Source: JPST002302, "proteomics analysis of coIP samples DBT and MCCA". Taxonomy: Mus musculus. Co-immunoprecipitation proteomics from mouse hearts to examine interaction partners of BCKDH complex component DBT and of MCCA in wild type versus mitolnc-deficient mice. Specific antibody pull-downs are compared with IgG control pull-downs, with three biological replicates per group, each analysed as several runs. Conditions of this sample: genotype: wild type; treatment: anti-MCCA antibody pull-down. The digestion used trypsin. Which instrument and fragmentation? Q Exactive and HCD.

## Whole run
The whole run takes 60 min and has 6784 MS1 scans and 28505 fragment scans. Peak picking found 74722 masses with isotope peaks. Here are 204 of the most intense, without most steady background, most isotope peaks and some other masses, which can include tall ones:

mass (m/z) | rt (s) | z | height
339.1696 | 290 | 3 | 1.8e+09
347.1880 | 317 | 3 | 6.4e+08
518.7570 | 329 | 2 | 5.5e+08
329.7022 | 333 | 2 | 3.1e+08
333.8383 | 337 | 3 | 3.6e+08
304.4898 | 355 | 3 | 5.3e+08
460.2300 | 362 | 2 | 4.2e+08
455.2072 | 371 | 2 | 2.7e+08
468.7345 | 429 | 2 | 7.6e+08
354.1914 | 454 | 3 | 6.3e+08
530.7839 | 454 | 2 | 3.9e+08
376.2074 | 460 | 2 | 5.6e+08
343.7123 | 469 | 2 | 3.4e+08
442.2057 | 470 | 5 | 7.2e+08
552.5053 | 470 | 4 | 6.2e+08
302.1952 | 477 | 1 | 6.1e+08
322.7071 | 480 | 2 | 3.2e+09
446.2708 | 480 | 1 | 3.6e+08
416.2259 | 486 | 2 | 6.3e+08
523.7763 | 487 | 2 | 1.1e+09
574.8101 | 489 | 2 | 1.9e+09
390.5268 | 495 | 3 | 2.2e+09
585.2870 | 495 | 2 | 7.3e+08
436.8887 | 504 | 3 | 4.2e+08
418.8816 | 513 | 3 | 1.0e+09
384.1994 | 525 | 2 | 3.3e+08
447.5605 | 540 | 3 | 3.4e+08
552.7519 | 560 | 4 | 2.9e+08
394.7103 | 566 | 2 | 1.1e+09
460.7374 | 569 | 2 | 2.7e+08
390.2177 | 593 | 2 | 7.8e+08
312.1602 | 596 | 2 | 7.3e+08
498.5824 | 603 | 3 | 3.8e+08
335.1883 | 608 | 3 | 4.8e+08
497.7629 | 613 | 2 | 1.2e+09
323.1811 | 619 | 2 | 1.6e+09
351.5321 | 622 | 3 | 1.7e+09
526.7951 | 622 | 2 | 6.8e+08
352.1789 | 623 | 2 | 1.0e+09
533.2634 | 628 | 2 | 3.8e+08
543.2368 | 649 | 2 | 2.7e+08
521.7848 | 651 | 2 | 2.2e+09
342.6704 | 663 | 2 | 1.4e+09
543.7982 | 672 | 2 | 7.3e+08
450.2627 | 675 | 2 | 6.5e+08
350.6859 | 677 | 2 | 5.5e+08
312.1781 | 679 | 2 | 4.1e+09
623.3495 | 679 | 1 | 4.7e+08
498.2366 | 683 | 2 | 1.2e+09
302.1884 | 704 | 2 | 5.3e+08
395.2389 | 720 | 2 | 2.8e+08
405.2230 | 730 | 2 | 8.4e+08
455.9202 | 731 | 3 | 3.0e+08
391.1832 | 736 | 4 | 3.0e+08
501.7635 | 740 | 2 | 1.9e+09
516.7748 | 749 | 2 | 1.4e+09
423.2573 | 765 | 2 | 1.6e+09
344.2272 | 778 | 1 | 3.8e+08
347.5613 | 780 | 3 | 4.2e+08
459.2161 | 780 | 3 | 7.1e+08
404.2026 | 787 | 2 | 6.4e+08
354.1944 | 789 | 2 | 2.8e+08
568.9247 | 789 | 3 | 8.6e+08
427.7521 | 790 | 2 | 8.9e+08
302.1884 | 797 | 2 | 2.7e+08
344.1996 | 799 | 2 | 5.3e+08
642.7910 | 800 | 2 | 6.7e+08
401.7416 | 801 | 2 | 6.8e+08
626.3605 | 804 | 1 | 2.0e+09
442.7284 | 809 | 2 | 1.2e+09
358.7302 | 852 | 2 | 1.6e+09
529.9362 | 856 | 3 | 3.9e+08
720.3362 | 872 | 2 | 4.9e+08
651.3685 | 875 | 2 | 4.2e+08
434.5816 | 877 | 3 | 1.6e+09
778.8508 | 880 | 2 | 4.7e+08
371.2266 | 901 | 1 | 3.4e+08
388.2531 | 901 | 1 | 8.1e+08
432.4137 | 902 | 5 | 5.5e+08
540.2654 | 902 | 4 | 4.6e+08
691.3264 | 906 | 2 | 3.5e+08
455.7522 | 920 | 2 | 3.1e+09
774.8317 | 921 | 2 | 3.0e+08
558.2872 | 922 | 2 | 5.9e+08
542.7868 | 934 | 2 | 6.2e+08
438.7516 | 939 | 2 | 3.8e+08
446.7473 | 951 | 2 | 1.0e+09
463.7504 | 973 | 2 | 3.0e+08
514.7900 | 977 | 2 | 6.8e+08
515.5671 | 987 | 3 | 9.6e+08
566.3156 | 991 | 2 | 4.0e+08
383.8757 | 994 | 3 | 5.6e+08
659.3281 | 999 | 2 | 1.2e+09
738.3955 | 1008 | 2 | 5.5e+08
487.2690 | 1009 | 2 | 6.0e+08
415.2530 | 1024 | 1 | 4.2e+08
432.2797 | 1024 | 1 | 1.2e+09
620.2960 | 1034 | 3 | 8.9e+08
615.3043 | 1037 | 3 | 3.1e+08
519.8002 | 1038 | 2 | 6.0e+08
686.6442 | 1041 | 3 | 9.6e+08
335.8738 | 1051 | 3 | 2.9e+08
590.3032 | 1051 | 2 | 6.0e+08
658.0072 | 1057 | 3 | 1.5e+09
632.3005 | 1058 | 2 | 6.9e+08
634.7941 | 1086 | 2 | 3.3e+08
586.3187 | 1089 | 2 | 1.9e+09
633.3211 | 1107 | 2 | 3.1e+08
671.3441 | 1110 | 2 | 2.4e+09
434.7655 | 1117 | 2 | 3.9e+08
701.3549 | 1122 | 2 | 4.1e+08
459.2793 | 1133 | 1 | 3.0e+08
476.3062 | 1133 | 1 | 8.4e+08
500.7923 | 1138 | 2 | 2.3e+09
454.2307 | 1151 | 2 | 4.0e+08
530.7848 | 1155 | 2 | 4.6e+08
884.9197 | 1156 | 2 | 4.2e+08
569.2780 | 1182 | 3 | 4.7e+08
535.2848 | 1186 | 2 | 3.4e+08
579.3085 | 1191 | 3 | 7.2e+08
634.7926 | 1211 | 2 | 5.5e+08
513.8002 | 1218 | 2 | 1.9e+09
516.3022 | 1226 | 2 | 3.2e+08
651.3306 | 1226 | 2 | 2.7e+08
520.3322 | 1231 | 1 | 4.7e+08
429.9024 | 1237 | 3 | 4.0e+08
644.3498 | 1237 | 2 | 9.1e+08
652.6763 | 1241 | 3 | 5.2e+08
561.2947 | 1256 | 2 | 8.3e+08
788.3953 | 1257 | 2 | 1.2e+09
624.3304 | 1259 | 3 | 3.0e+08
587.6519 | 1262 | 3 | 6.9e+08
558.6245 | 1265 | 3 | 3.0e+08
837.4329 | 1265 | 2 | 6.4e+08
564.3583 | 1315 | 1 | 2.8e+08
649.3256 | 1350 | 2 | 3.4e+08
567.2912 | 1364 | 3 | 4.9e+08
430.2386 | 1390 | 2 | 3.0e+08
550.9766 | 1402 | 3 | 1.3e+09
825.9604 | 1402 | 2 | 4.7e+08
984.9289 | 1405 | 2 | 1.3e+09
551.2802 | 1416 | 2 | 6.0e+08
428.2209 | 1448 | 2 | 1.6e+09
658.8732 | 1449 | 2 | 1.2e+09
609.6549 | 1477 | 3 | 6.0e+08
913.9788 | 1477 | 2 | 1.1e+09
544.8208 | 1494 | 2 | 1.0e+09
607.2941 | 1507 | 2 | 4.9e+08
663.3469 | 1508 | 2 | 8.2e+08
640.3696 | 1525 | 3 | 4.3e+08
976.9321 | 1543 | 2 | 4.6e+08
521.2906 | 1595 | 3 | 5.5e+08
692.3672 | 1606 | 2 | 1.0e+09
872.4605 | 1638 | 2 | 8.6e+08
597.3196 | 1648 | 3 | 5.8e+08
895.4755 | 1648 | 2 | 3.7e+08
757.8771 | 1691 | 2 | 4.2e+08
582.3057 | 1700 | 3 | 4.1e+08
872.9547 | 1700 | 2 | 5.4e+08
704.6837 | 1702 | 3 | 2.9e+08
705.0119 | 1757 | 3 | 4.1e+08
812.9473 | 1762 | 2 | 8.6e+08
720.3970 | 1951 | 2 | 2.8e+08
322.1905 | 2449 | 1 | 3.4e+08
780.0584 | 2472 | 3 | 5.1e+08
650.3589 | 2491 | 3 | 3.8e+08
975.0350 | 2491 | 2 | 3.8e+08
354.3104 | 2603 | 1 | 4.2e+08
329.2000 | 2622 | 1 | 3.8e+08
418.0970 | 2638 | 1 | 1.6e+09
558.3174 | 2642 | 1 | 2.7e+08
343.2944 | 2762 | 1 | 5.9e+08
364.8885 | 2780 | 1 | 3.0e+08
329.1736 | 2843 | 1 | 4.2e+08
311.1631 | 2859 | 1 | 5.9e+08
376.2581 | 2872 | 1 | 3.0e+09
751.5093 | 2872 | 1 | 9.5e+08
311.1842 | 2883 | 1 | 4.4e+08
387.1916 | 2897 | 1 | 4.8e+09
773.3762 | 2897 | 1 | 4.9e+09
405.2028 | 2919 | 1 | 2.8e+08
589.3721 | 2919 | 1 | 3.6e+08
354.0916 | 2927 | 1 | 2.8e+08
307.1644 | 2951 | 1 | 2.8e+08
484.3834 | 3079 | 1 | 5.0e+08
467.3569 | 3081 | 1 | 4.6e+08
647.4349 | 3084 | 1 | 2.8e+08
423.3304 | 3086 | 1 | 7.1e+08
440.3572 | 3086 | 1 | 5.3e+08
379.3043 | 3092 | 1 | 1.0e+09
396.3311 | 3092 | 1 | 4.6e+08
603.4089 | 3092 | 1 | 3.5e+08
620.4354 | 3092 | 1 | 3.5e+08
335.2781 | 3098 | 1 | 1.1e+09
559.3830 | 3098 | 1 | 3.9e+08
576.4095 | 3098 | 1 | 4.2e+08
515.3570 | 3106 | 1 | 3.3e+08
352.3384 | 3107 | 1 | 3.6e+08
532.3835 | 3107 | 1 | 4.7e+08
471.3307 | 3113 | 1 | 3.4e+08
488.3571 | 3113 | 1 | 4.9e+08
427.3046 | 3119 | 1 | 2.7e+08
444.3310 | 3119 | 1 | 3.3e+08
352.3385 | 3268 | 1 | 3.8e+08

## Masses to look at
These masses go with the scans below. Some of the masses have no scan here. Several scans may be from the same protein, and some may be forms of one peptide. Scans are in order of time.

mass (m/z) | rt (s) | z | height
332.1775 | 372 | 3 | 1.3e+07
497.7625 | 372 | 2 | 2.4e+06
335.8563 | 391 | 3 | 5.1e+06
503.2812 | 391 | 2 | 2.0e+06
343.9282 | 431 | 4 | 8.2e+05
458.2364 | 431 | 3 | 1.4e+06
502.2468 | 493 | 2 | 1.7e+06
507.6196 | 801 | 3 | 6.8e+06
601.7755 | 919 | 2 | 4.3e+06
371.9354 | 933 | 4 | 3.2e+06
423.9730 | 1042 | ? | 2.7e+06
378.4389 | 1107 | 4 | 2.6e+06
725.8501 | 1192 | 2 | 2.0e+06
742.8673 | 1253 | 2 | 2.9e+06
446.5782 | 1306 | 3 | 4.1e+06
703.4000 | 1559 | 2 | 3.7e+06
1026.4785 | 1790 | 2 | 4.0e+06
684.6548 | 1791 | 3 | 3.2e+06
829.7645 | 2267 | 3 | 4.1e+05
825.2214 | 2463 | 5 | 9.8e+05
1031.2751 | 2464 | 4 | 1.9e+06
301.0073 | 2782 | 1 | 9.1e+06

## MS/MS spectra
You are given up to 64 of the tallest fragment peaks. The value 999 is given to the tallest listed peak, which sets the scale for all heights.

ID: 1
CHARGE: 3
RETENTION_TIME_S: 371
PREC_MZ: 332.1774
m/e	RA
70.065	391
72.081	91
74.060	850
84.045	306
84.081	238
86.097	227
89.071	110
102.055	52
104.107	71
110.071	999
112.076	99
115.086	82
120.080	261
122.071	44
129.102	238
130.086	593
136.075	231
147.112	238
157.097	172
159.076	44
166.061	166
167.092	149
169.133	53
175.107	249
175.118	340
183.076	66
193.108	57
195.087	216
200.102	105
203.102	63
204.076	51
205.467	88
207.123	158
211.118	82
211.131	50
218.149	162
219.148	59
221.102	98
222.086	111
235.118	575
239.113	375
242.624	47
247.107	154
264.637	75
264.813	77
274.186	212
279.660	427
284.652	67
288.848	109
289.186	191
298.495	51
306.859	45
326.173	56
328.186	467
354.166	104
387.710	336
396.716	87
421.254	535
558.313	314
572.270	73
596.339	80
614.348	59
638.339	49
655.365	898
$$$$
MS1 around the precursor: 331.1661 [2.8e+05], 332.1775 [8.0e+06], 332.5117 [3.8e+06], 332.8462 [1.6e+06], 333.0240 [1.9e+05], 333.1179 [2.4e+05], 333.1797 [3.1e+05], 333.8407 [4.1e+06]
Assignments: 70.065 -> P immonium, 72.081 -> V immonium, 74.060 -> a1, 110.071 -> H immonium, 120.080 -> F immonium, 175.107 -> a2, 175.118 -> y1, 203.102 -> b2, 207.123 -> internal-HP-CO, 211.118 -> internal-TH-CO, 211.131 -> y3(2+), 221.102 -> internal-TH-H2O, 235.118 -> internal-HP, 239.113 -> internal-TH, 264.813 -> y6(3+), 274.186 -> y2, 279.660 -> y4(2+), 298.495 -> y7(3+), 326.173 -> parent-H2O(3+), 328.186 -> y5(2+), 396.716 -> y6(2+), 421.254 -> y3, 558.313 -> y4, 638.339 -> y5-NH3, 655.365 -> y5
Proposed sequence: TTHPHFVR 99%

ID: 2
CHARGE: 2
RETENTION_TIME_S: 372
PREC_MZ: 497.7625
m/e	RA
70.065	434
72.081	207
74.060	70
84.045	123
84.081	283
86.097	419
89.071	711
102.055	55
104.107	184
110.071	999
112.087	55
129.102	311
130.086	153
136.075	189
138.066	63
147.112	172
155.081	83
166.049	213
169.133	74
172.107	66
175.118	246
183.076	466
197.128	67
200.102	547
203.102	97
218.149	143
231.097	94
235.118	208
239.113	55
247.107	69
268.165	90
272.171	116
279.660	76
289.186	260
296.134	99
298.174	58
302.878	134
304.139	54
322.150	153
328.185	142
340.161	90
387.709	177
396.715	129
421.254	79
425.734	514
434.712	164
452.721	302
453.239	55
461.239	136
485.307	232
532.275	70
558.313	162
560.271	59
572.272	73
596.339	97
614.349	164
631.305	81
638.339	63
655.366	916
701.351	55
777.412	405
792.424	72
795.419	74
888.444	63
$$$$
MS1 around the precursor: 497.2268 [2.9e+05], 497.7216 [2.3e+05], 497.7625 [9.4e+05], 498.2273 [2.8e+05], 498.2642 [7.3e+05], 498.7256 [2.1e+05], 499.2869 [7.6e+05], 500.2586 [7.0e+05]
Same neutral mass as scan 1, at another charge and at about the same time. Shared peaks include scan 1's b2, y1, y3, y4, y4(2+), y5, y5(2+) and y6(2+).
Assignments: 70.065 -> P immonium, 72.081 -> V immonium, 74.060 -> a1, 110.071 -> H immonium, 112.087 -> R-NH3 immonium, 175.118 -> y1, 203.102 -> b2, 279.660 -> y4(2+), 322.150 -> b3-H2O, 328.185 -> y5(2+), 340.161 -> b3, 396.715 -> y6(2+), 421.254 -> y3, 558.313 -> y4, 638.339 -> y5-NH3, 655.366 -> y5, 792.424 -> y6
Proposed sequence: TTHPHFVR 95%

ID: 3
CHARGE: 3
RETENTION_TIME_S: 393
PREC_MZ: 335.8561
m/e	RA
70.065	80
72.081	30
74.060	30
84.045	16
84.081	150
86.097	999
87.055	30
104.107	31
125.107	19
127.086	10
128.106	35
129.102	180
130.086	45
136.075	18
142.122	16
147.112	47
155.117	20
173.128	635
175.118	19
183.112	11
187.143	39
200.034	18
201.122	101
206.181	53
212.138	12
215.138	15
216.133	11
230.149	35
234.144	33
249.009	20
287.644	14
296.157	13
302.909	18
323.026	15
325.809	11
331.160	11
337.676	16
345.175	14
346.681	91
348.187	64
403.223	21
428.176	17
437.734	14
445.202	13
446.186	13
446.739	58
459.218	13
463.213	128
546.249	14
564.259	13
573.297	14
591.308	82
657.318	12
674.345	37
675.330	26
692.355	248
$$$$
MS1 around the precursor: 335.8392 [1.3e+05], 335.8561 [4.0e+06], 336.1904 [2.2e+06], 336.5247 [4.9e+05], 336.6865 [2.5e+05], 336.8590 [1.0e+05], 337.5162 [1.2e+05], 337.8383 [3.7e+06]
Assignments: 74.060 -> y1(2+), 84.081 -> K-NH3 immonium, 86.097 -> L/I immonium, 87.055 -> N immonium, 129.102 -> y1-H2O, 130.086 -> y1-NH3, 147.112 -> y1, 173.128 -> a2, 183.112 -> b2-H2O, 187.143 -> internal-IT-CO, 201.122 -> b2, 212.138 -> internal-TK-H2O, 215.138 -> internal-IT, 216.133 -> y2-H2O, 230.149 -> internal-TK, 234.144 -> y2, 287.644 -> y5-NH3(2+), 296.157 -> y5(2+), 331.160 -> y3-NH3, 337.676 -> y6-H2O(2+), 345.175 -> internal-TKD, 346.681 -> y6(2+), 348.187 -> y3, 403.223 -> y7(2+), 437.734 -> y8-H2O(2+), 445.202 -> y4-H2O, 446.186 -> y4-NH3, 446.739 -> y8(2+), 459.218 -> internal-TKDN, 463.213 -> y4, 573.297 -> y5-H2O, 591.308 -> y5, 674.345 -> y6-H2O, 675.330 -> y6-NH3, 692.355 -> y6
Proposed sequence: LSITKDNSK 99%

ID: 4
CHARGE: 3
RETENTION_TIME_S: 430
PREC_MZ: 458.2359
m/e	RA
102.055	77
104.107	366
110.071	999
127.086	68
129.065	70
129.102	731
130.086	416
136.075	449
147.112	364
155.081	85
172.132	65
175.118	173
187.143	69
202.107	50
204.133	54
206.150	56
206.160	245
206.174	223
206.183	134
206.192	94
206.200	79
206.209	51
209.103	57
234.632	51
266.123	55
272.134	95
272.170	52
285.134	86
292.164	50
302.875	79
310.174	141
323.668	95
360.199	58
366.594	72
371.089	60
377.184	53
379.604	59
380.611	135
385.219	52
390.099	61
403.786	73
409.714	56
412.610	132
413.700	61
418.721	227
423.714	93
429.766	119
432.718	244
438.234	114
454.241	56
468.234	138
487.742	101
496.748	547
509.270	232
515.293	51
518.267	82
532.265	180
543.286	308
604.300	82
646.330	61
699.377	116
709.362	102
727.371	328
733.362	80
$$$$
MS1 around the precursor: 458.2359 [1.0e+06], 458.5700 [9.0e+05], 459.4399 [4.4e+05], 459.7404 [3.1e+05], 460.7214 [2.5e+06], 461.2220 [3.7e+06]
Assignments: 110.071 -> H immonium, 127.086 -> internal-GP-CO, 129.065 -> internal-AG, 129.102 -> y1-H2O, 130.086 -> y1-NH3, 136.075 -> Y immonium, 147.112 -> y1, 155.081 -> internal-GP, 209.103 -> internal-HA, 234.632 -> b4-H2O(2+), 266.123 -> internal-HAG, 272.134 -> b2, 292.164 -> y2-H2O, 310.174 -> y2, 323.668 -> y6(2+), 385.219 -> b3, 423.714 -> b8-H2O(2+), 432.718 -> b8(2+), 438.234 -> y4, 468.234 -> b9(2+), 487.742 -> b10-H2O(2+), 496.748 -> b10(2+), 509.270 -> y5, 515.293 -> a5, 532.265 -> b11(2+), 543.286 -> b5, 646.330 -> y6, 699.377 -> a7, 709.362 -> b7-H2O, 727.371 -> b7, 733.362 -> y7
Proposed sequence: RDLTGPSHAGAYK 99%

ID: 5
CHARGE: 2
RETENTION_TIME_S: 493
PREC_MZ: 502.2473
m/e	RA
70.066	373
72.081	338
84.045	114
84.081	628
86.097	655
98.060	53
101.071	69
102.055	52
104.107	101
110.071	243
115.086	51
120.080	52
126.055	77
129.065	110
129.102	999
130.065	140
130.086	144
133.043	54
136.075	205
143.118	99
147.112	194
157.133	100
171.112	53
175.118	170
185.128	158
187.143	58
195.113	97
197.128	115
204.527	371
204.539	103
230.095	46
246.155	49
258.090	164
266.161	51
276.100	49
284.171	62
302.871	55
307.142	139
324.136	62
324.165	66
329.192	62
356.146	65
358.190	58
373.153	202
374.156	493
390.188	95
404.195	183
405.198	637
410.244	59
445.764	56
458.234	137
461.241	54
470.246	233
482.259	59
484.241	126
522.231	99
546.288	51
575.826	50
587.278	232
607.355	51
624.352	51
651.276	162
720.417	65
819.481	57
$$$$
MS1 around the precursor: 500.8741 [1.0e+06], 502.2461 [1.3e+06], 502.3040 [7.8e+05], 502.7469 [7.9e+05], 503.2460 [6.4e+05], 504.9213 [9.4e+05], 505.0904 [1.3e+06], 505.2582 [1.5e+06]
Assignments: 84.045 -> a1, 84.081 -> K-NH3 immonium, 86.097 -> L/I immonium, 101.071 -> Q immonium, 102.055 -> E immonium, 175.118 -> y1, 197.128 -> a2, 246.155 -> y2, 329.192 -> y3-CH4SO, 358.190 -> y6-CH4SO(2+), 390.188 -> y6(2+), 458.234 -> y4-CH4SO, 470.246 -> parent-CH4SO(2+), 482.259 -> b4, 522.231 -> y4, 587.278 -> y5-CH4SO, 651.276 -> y5
Proposed sequence: [-17.0265]-QLKEEM[+15.9949]AR 99%

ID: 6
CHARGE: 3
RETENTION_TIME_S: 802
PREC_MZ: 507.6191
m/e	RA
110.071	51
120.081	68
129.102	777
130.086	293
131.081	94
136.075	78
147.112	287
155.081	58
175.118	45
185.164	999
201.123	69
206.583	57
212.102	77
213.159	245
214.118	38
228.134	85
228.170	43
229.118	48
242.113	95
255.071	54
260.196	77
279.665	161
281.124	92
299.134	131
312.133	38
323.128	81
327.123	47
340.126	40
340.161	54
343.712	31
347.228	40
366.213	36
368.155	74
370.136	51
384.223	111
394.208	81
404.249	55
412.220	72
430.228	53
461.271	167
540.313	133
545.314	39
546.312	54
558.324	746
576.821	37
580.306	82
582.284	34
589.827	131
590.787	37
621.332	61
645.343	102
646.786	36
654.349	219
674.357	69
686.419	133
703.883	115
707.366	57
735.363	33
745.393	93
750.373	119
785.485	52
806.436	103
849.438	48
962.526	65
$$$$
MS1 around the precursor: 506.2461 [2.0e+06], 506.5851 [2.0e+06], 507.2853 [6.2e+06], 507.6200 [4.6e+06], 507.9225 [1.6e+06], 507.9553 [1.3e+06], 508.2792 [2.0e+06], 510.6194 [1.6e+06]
Assignments: 129.102 -> y1-H2O, 130.086 -> y1-NH3, 147.112 -> y1, 201.123 -> a2, 229.118 -> b2, 260.196 -> y2, 347.228 -> y3, 546.312 -> y10(2+), 589.827 -> y11(2+), 703.883 -> y13(2+)
Proposed sequence: IDISAIM[+15.9949]SVNLSLK with an M+1 precursor 75% or VLAITSYSIPESIK 5%
More than one peptide fits the precursor and some of the fragments.

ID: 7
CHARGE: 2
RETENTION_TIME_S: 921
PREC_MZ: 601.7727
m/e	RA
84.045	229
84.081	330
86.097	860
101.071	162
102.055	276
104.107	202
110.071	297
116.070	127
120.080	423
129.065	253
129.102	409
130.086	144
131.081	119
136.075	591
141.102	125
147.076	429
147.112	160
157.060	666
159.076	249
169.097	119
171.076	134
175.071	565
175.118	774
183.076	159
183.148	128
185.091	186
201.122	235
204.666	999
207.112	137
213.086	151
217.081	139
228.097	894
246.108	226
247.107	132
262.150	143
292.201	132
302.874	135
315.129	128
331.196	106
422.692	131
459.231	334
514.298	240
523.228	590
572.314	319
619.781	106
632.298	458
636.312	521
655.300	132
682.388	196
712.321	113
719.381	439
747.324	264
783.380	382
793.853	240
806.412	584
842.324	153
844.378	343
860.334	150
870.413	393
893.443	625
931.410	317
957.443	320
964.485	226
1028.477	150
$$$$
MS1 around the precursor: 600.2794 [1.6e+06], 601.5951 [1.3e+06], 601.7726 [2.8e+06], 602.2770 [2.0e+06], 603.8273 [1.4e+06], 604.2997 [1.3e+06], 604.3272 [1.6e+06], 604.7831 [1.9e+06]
Assignments: 86.097 -> L/I immonium, 120.080 -> F immonium, 147.076 -> a2, 157.060 -> b2-H2O, 175.071 -> b2, 175.118 -> y1, 228.097 -> b3-H2O, 246.108 -> b3, 262.150 -> y2, 315.129 -> b4-H2O, 459.231 -> y4-CH4SO, 523.228 -> y4, 572.314 -> y5-CH4SO, 636.312 -> y5, 719.381 -> y6-CH4SO, 783.380 -> y6, 806.412 -> y7-CH4SO, 870.413 -> y7, 893.443 -> y8-CH4SO, 957.443 -> y8, 964.485 -> y9-CH4SO, 1028.477 -> y9
Proposed sequence: SSASSFLNM[+15.9949]SR 90%

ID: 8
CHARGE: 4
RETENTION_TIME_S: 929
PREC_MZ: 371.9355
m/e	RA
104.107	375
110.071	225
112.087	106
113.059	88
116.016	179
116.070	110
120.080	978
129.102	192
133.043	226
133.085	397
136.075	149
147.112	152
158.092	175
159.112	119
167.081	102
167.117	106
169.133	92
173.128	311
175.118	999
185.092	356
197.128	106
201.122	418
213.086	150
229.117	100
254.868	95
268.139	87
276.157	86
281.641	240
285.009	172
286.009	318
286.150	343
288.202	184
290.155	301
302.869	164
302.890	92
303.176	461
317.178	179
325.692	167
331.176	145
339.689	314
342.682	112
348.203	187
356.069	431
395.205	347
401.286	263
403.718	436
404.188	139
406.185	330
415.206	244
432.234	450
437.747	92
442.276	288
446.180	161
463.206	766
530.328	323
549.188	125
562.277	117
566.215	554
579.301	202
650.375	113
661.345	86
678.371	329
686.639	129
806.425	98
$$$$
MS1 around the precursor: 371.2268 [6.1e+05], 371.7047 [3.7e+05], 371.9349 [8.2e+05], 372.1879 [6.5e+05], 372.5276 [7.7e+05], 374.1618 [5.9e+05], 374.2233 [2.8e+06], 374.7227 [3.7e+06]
Assignments: 116.070 -> y2-NH3(2+), 129.102 -> y1-H2O, 133.043 -> C(cam) immonium, 136.075 -> Y immonium, 147.112 -> y1, 317.178 -> y3-H2O, 331.176 -> y6-NH3(2+), 339.689 -> y6(2+), 395.205 -> y7-NH3(2+), 403.718 -> y7(2+), 661.345 -> y6-NH3, 678.371 -> y6, 806.425 -> y7
Proposed sequence: LLC[+57.0215]EYQELTSTK 80%

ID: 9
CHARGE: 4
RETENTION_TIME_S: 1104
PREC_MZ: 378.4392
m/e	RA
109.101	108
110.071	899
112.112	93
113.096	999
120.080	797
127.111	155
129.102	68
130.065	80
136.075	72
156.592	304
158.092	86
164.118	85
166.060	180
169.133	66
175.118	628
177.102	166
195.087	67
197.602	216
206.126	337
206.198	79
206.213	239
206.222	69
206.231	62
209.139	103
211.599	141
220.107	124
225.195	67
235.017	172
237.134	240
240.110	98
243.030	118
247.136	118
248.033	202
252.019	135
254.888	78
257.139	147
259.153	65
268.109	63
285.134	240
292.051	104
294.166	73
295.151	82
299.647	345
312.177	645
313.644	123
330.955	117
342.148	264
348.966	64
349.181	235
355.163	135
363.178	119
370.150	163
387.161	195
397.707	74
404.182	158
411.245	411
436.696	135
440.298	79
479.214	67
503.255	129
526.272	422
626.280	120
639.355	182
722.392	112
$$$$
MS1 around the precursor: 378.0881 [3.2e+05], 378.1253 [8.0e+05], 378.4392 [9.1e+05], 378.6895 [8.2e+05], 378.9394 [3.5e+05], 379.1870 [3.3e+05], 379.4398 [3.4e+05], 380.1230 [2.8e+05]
Assignments: 110.071 -> H immonium, 120.080 -> F immonium, 156.592 -> y2(2+), 158.092 -> y1-NH3, 175.118 -> y1, 195.087 -> internal-HG, 206.126 -> y3(2+), 209.139 -> a2, 237.134 -> b2, 257.139 -> internal-HF-CO, 285.134 -> internal-HF, 294.166 -> y2-H2O, 295.151 -> y2-NH3, 312.177 -> y2, 363.178 -> b6(2+), 411.245 -> y3, 436.696 -> b7(2+), 479.214 -> internal-HFHG, 526.272 -> y4, 639.355 -> y5, 722.392 -> y6-CH4SO
Proposed sequence: VHFHGFM[+15.9949]LDVHR 99%

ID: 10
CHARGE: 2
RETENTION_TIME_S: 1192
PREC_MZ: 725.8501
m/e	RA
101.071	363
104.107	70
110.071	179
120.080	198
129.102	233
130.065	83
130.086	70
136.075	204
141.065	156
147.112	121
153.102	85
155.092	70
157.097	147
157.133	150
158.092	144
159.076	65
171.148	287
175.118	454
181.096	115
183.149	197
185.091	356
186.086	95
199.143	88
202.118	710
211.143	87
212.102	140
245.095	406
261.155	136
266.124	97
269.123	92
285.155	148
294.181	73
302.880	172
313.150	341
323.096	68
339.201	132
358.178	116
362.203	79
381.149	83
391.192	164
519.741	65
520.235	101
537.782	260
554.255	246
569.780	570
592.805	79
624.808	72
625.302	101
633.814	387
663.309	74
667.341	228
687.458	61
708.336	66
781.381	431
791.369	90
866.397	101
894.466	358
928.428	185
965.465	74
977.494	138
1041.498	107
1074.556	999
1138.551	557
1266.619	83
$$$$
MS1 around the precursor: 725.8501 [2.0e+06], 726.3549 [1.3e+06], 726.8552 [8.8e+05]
Assignments: 101.071 -> Q immonium, 136.075 -> Y immonium, 157.097 -> a2, 158.092 -> y1-NH3, 175.118 -> y1, 185.091 -> b2, 186.086 -> internal-GQ, 245.095 -> internal-PM[+15.9949], 285.155 -> a3, 313.150 -> b3, 358.178 -> internal-PM[+15.9949]I, 391.192 -> y3, 537.782 -> y9-CH4SO(2+), 554.255 -> y4, 569.780 -> y9(2+), 624.808 -> y10-H2O(2+), 633.814 -> y10(2+), 667.341 -> y5, 781.381 -> y6, 894.466 -> y7, 1041.498 -> y8, 1074.556 -> y9-CH4SO, 1138.551 -> y9, 1266.619 -> y10
Proposed sequence: [+26.0157]-TGQPM[+15.9949]INLYTDR 75%

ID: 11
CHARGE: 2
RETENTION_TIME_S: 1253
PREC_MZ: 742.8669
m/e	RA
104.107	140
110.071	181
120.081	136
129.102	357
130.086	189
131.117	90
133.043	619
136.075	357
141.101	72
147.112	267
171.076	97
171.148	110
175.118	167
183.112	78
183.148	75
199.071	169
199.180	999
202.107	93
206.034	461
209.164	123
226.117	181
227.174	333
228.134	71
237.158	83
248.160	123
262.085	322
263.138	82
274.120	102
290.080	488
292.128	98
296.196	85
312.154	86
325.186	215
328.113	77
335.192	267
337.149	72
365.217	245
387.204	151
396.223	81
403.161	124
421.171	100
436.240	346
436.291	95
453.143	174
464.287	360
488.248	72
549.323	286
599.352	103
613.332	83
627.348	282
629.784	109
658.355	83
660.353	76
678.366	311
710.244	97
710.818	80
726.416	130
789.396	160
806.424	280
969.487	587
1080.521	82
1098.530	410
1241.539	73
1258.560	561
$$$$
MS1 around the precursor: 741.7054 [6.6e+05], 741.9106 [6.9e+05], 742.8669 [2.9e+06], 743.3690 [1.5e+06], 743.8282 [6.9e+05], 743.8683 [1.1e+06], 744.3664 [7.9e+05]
Assignments: 129.102 -> y1-H2O, 130.086 -> y1-NH3, 133.043 -> C(cam) immonium, 136.075 -> Y immonium, 147.112 -> y1, 199.180 -> a2, 209.164 -> b2-H2O, 227.174 -> b2, 248.160 -> y2, 262.085 -> internal-C[+57.0215]E-CO, 274.120 -> internal-LC[+57.0215], 290.080 -> internal-C[+57.0215]E, 292.128 -> internal-YQ, 335.192 -> y3, 387.204 -> b3, 403.161 -> internal-LC[+57.0215]E, 421.171 -> internal-EYQ, 436.240 -> y4, 453.143 -> internal-C[+57.0215]EY, 549.323 -> y5, 629.784 -> y10(2+), 660.353 -> y6-H2O, 678.366 -> y6, 789.396 -> y7-NH3, 806.424 -> y7, 969.487 -> y8, 1080.521 -> y9-H2O, 1098.530 -> y9, 1241.539 -> y10-NH3, 1258.560 -> y10
Proposed sequence: LLC[+57.0215]EYQELTSTK 99%

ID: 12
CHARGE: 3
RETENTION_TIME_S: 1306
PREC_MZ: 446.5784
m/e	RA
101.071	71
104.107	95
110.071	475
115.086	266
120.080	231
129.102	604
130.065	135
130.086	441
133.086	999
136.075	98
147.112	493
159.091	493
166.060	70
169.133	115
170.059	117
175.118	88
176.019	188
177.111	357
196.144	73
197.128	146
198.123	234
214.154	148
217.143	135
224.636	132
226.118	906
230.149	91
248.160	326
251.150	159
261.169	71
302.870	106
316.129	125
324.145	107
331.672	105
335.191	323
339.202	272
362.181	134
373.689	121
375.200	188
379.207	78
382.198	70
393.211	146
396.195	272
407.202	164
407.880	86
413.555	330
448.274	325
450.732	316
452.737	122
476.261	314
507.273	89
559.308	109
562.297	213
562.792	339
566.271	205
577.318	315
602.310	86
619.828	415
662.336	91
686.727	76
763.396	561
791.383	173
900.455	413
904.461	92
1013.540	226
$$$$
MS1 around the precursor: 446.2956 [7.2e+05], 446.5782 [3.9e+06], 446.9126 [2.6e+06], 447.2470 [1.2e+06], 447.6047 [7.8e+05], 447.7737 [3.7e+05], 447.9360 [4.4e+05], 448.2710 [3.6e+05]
Assignments: 101.071 -> Q immonium, 110.071 -> H immonium, 129.102 -> y1-H2O, 130.086 -> y1-NH3, 147.112 -> y1, 159.091 -> W immonium, 169.133 -> a2, 197.128 -> b2, 198.123 -> internal-PQ-CO, 226.118 -> internal-PQ, 230.149 -> y2-H2O, 248.160 -> y2, 251.150 -> internal-IH, 316.129 -> internal-WE, 324.145 -> internal-HW, 335.191 -> y3, 339.202 -> internal-PQI, 373.689 -> y6-NH3(2+), 379.207 -> internal-QIH, 382.198 -> y6(2+), 413.555 -> y10(3+), 448.274 -> y4, 450.732 -> y7(2+), 476.261 -> internal-PQIH, 507.273 -> y8(2+), 559.308 -> y5-H2O, 562.297 -> y9-H2O(2+), 562.792 -> y9-NH3(2+), 566.271 -> internal-IHWE, 577.318 -> y5, 619.828 -> y10(2+), 662.336 -> internal-PQIHW, 763.396 -> y6, 791.383 -> internal-PQIHWE, 900.455 -> y7, 1013.540 -> y8
Proposed sequence: VPQIHWELSTK 99%

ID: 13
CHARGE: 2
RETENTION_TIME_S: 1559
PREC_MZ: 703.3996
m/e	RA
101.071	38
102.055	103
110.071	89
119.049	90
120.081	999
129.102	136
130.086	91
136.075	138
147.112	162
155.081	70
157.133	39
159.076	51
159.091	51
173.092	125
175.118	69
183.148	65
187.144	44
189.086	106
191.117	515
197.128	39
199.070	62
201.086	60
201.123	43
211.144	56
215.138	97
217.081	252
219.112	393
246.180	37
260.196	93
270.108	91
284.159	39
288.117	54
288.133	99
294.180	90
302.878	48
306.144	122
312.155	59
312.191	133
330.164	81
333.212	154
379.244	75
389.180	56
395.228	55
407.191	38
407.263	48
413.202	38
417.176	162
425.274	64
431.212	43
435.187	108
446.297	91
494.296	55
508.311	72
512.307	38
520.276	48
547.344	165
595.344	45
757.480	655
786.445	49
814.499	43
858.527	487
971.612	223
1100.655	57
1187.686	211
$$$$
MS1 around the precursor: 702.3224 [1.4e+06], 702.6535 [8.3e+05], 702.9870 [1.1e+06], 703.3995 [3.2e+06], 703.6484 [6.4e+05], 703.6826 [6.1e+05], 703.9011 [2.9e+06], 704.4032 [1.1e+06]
Assignments: 102.055 -> E immonium, 120.081 -> F immonium, 129.102 -> y1-H2O, 130.086 -> y1-NH3, 147.112 -> y1, 159.076 -> internal-AS, 183.148 -> internal-PI-CO, 187.144 -> internal-IT-CO, 189.086 -> internal-SE-CO, 191.117 -> a2, 197.128 -> internal-IT-H2O, 199.070 -> internal-SE-H2O, 201.123 -> internal-IS, 211.144 -> internal-PI, 215.138 -> internal-IT, 217.081 -> internal-SE, 219.112 -> b2, 246.180 -> y2, 270.108 -> internal-ASE-H2O, 288.117 -> internal-ASE, 288.133 -> b3-H2O, 294.180 -> internal-ITP-H2O, 306.144 -> b3, 312.155 -> internal-SEI-H2O, 312.191 -> internal-ITP, 330.164 -> internal-SEI, 333.212 -> y3, 379.244 -> y7(2+), 407.191 -> a4, 417.176 -> b4-H2O, 425.274 -> internal-ITPI, 431.212 -> internal-SEIT, 435.187 -> b4, 446.297 -> y4, 512.307 -> internal-PITIS, 547.344 -> y5, 757.480 -> y7, 858.527 -> y8, 971.612 -> y9, 1100.655 -> y10, 1187.686 -> y11
Proposed sequence: FASEITPITISVK 99%

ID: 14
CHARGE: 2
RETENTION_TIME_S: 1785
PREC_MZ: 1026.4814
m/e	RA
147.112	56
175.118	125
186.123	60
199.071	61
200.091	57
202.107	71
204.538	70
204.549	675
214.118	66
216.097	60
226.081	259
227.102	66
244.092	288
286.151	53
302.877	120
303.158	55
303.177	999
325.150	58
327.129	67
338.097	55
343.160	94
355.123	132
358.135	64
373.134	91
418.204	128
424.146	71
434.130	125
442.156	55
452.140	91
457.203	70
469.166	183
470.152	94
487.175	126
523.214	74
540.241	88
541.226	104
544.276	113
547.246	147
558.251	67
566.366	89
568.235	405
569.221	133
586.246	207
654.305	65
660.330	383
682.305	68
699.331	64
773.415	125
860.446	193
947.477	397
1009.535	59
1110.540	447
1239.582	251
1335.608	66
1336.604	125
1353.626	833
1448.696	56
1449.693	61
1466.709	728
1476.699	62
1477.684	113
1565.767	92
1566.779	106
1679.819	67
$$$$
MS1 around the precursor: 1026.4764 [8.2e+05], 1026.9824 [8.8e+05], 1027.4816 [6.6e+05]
Assignments: 175.118 -> y1, 186.123 -> internal-NV-CO, 214.118 -> internal-NV, 216.097 -> a2, 226.081 -> b2-H2O, 244.092 -> b2, 286.151 -> y2-NH3, 303.177 -> y2, 325.150 -> internal-ENV-H2O, 343.160 -> internal-ENV, 355.123 -> b3-H2O, 358.135 -> internal-NEN, 373.134 -> b3, 418.204 -> y3, 457.203 -> internal-NENV, 469.166 -> b4-H2O, 470.152 -> b4-NH3, 487.175 -> b4, 547.246 -> y4, 558.251 -> a5, 568.235 -> b5-H2O, 569.221 -> b5-NH3, 586.246 -> b5, 660.330 -> y5, 682.305 -> b6-NH3, 699.331 -> b6, 773.415 -> y6, 860.446 -> y7, 947.477 -> y8, 1110.540 -> y9, 1239.582 -> y10, 1335.608 -> y11-H2O, 1336.604 -> y11-NH3, 1353.626 -> y11, 1448.696 -> y12-H2O, 1449.693 -> y12-NH3, 1466.709 -> y12, 1565.767 -> y13, 1566.779 -> y13 M+1, 1679.819 -> y14
Proposed sequence: ENENVINEYSSILEDQR 99%

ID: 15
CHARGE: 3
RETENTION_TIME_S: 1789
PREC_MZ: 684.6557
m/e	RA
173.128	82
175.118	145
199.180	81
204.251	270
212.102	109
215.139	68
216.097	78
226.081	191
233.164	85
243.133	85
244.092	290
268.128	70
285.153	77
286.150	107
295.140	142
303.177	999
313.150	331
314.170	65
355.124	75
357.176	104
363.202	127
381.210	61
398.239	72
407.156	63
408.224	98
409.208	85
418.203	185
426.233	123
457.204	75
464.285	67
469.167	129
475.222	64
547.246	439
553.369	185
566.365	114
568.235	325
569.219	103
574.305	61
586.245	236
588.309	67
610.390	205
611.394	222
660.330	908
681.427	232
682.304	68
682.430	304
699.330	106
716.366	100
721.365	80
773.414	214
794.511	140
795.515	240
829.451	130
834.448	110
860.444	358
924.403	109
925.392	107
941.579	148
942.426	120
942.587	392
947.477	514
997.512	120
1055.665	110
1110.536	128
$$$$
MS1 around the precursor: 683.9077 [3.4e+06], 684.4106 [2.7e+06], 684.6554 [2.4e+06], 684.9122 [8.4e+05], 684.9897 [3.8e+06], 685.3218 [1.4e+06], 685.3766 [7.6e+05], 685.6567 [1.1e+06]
Same neutral mass as scan 14, at another charge and at about the same time. Recurring here: that scan's y2, y3, y4, y5, y6, y7, y8 and y9.
Assignments: 175.118 -> y1, 215.139 -> internal-LE-CO, 216.097 -> a2, 226.081 -> b2-H2O, 243.133 -> internal-LE, 244.092 -> b2, 286.150 -> y2-NH3, 303.177 -> y2, 355.124 -> b3-H2O, 357.176 -> internal-INE, 407.156 -> internal-NEY, 418.203 -> y3, 457.204 -> internal-NENV, 469.167 -> b4-H2O, 547.246 -> y4, 568.235 -> b5-H2O, 569.219 -> b5-NH3, 586.245 -> b5, 660.330 -> y5, 682.304 -> b6-NH3, 699.330 -> b6, 773.414 -> y6, 860.444 -> y7, 924.403 -> b8-H2O, 925.392 -> b8-NH3, 947.477 -> y8, 1110.536 -> y9
Proposed sequence: ENENVINEYSSILEDQR 99%
Likely co-fragmented peptide: ILTATVDNANVLLQIDNAR (3+), giving 475.222 -> y4, 588.309 -> y5, 716.366 -> y6, 829.451 -> y7

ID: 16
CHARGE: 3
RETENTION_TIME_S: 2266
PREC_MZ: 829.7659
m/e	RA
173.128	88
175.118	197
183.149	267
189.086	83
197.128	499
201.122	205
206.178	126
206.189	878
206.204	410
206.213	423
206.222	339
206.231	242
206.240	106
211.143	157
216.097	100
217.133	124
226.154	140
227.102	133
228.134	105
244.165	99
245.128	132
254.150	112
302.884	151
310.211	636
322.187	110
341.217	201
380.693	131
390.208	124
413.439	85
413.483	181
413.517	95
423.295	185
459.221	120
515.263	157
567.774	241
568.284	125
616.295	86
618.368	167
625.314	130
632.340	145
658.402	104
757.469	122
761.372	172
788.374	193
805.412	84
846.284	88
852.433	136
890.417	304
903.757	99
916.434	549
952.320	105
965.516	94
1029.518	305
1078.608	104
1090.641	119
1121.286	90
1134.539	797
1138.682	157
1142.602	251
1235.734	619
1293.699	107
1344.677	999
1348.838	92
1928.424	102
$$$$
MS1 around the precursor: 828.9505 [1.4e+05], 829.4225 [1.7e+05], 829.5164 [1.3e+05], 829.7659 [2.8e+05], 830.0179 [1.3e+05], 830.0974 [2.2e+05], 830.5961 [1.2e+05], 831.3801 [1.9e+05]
Assignments: 175.118 -> y1, 390.208 -> y3, 515.263 -> b9(2+), 567.774 -> y9(2+), 568.284 -> b5, 616.295 -> internal-PFEEL, 625.314 -> b6, 632.340 -> y5, 761.372 -> y6, 788.374 -> b7, 852.433 -> b8-CH4SO, 890.417 -> y7, 916.434 -> b8, 965.516 -> b9-CH4SO, 1029.518 -> b9, 1078.608 -> b10-CH4SO, 1134.539 -> y9, 1142.602 -> b10, 1344.677 -> y11
Proposed sequence: HLGLM[+15.9949]GYQLLPLPFEELESQR with an M+1 precursor 98%

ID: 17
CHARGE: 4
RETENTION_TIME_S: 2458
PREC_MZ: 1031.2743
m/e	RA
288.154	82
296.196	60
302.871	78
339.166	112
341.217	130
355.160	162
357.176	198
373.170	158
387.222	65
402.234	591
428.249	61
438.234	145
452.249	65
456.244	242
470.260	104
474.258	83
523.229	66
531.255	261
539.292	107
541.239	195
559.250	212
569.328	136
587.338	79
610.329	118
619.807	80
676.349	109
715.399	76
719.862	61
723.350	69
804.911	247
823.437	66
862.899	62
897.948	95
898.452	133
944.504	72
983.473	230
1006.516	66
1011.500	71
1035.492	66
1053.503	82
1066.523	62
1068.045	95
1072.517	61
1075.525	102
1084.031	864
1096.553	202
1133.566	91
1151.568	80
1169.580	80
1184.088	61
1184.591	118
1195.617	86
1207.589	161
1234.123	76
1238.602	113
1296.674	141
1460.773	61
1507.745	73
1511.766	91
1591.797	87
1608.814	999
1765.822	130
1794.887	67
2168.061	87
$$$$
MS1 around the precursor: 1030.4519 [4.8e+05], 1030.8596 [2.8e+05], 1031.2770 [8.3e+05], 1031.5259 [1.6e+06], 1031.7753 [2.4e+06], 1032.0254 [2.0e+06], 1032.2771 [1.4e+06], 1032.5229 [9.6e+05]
Assignments: 288.154 -> b3, 341.217 -> internal-VLQ, 357.176 -> b4-H2O, 373.170 -> internal-PSST, 387.222 -> internal-SSVL, 402.234 -> y4, 428.249 -> internal-SVLQ, 456.244 -> b5-H2O, 474.258 -> b5, 539.292 -> y5, 559.250 -> internal-PSSTW, 569.328 -> b6-H2O, 587.338 -> b6, 610.329 -> y6, 715.399 -> b7, 804.911 -> y15(2+), 823.437 -> y8, 897.948 -> y16(2+), 898.452 -> y16(2+) M+1, 983.473 -> y9, 1006.516 -> b10, 1075.525 -> y20-NH3(2+), 1084.031 -> y20(2+), 1096.553 -> y10, 1133.566 -> y21(2+), 1151.568 -> b11-H2O, 1169.580 -> b11, 1184.088 -> y22(2+), 1184.591 -> y22(2+) M+1, 1195.617 -> y11, 1238.602 -> b12-H2O, 1296.674 -> y12, 1511.766 -> y14, 1591.797 -> y15-NH3, 1608.814 -> y15, 1794.887 -> y16
Proposed sequence: TVSSVLQSGFYSLSSLVTVPSSTWPSQTVIC[+57.0215]NVAHPASK 99%

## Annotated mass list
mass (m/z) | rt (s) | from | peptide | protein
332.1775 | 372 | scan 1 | TTHPHFVR | Myh6 (or a close relative)
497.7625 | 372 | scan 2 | TTHPHFVR | Myh6 (or a close relative)
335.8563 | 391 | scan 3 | LSITKDNSK | Ighv2-5
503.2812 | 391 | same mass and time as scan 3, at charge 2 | LSITKDNSK | Ighv2-5
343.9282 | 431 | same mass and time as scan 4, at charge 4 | RDLTGPSHAGAYK | Dglucy
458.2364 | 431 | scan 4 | RDLTGPSHAGAYK | Dglucy
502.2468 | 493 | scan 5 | [-17.0265]-QLKEEM[+15.9949]AR | Prph
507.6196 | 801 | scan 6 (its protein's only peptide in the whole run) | IDISAIM[+15.9949]SVNLSLK with an M+1 precursor (uncertain) | Pwwp3b, if the peptide is right (rests on one peptide)
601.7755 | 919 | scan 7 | SSASSFLNM[+15.9949]SR | Adck1
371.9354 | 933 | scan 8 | LLC[+57.0215]EYQELTSTK (uncertain) | -
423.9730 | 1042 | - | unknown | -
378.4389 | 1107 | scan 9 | VHFHGFM[+15.9949]LDVHR | Afg1l
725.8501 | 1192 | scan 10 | [+26.0157]-TGQPM[+15.9949]INLYTDR (uncertain) | Fus, if the peptide is right
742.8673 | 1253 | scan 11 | LLC[+57.0215]EYQELTSTK | -
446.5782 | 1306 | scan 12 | VPQIHWELSTK | Adck1
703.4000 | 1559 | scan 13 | FASEITPITISVK | Acat1
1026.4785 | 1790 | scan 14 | ENENVINEYSSILEDQR | Fgb
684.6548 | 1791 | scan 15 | ENENVINEYSSILEDQR | Fgb
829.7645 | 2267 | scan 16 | HLGLM[+15.9949]GYQLLPLPFEELESQR with an M+1 precursor | Fastk
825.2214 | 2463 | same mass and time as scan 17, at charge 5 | TVSSVLQSGFYSLSSLVTVPSSTWPSQTVIC[+57.0215]NVAHPASK | Ig gamma-3 chain C region (P03987)
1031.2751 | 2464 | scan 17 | TVSSVLQSGFYSLSSLVTVPSSTWPSQTVIC[+57.0215]NVAHPASK | Ig gamma-3 chain C region (P03987)
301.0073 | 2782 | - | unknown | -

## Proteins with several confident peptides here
- Scans 7 and 12: 2 peptides of AarF domain-containing protein kinase 1 (Adck1, Q9D0L4). These scans cover residues 248-258 and 449-459 of its 525 residues.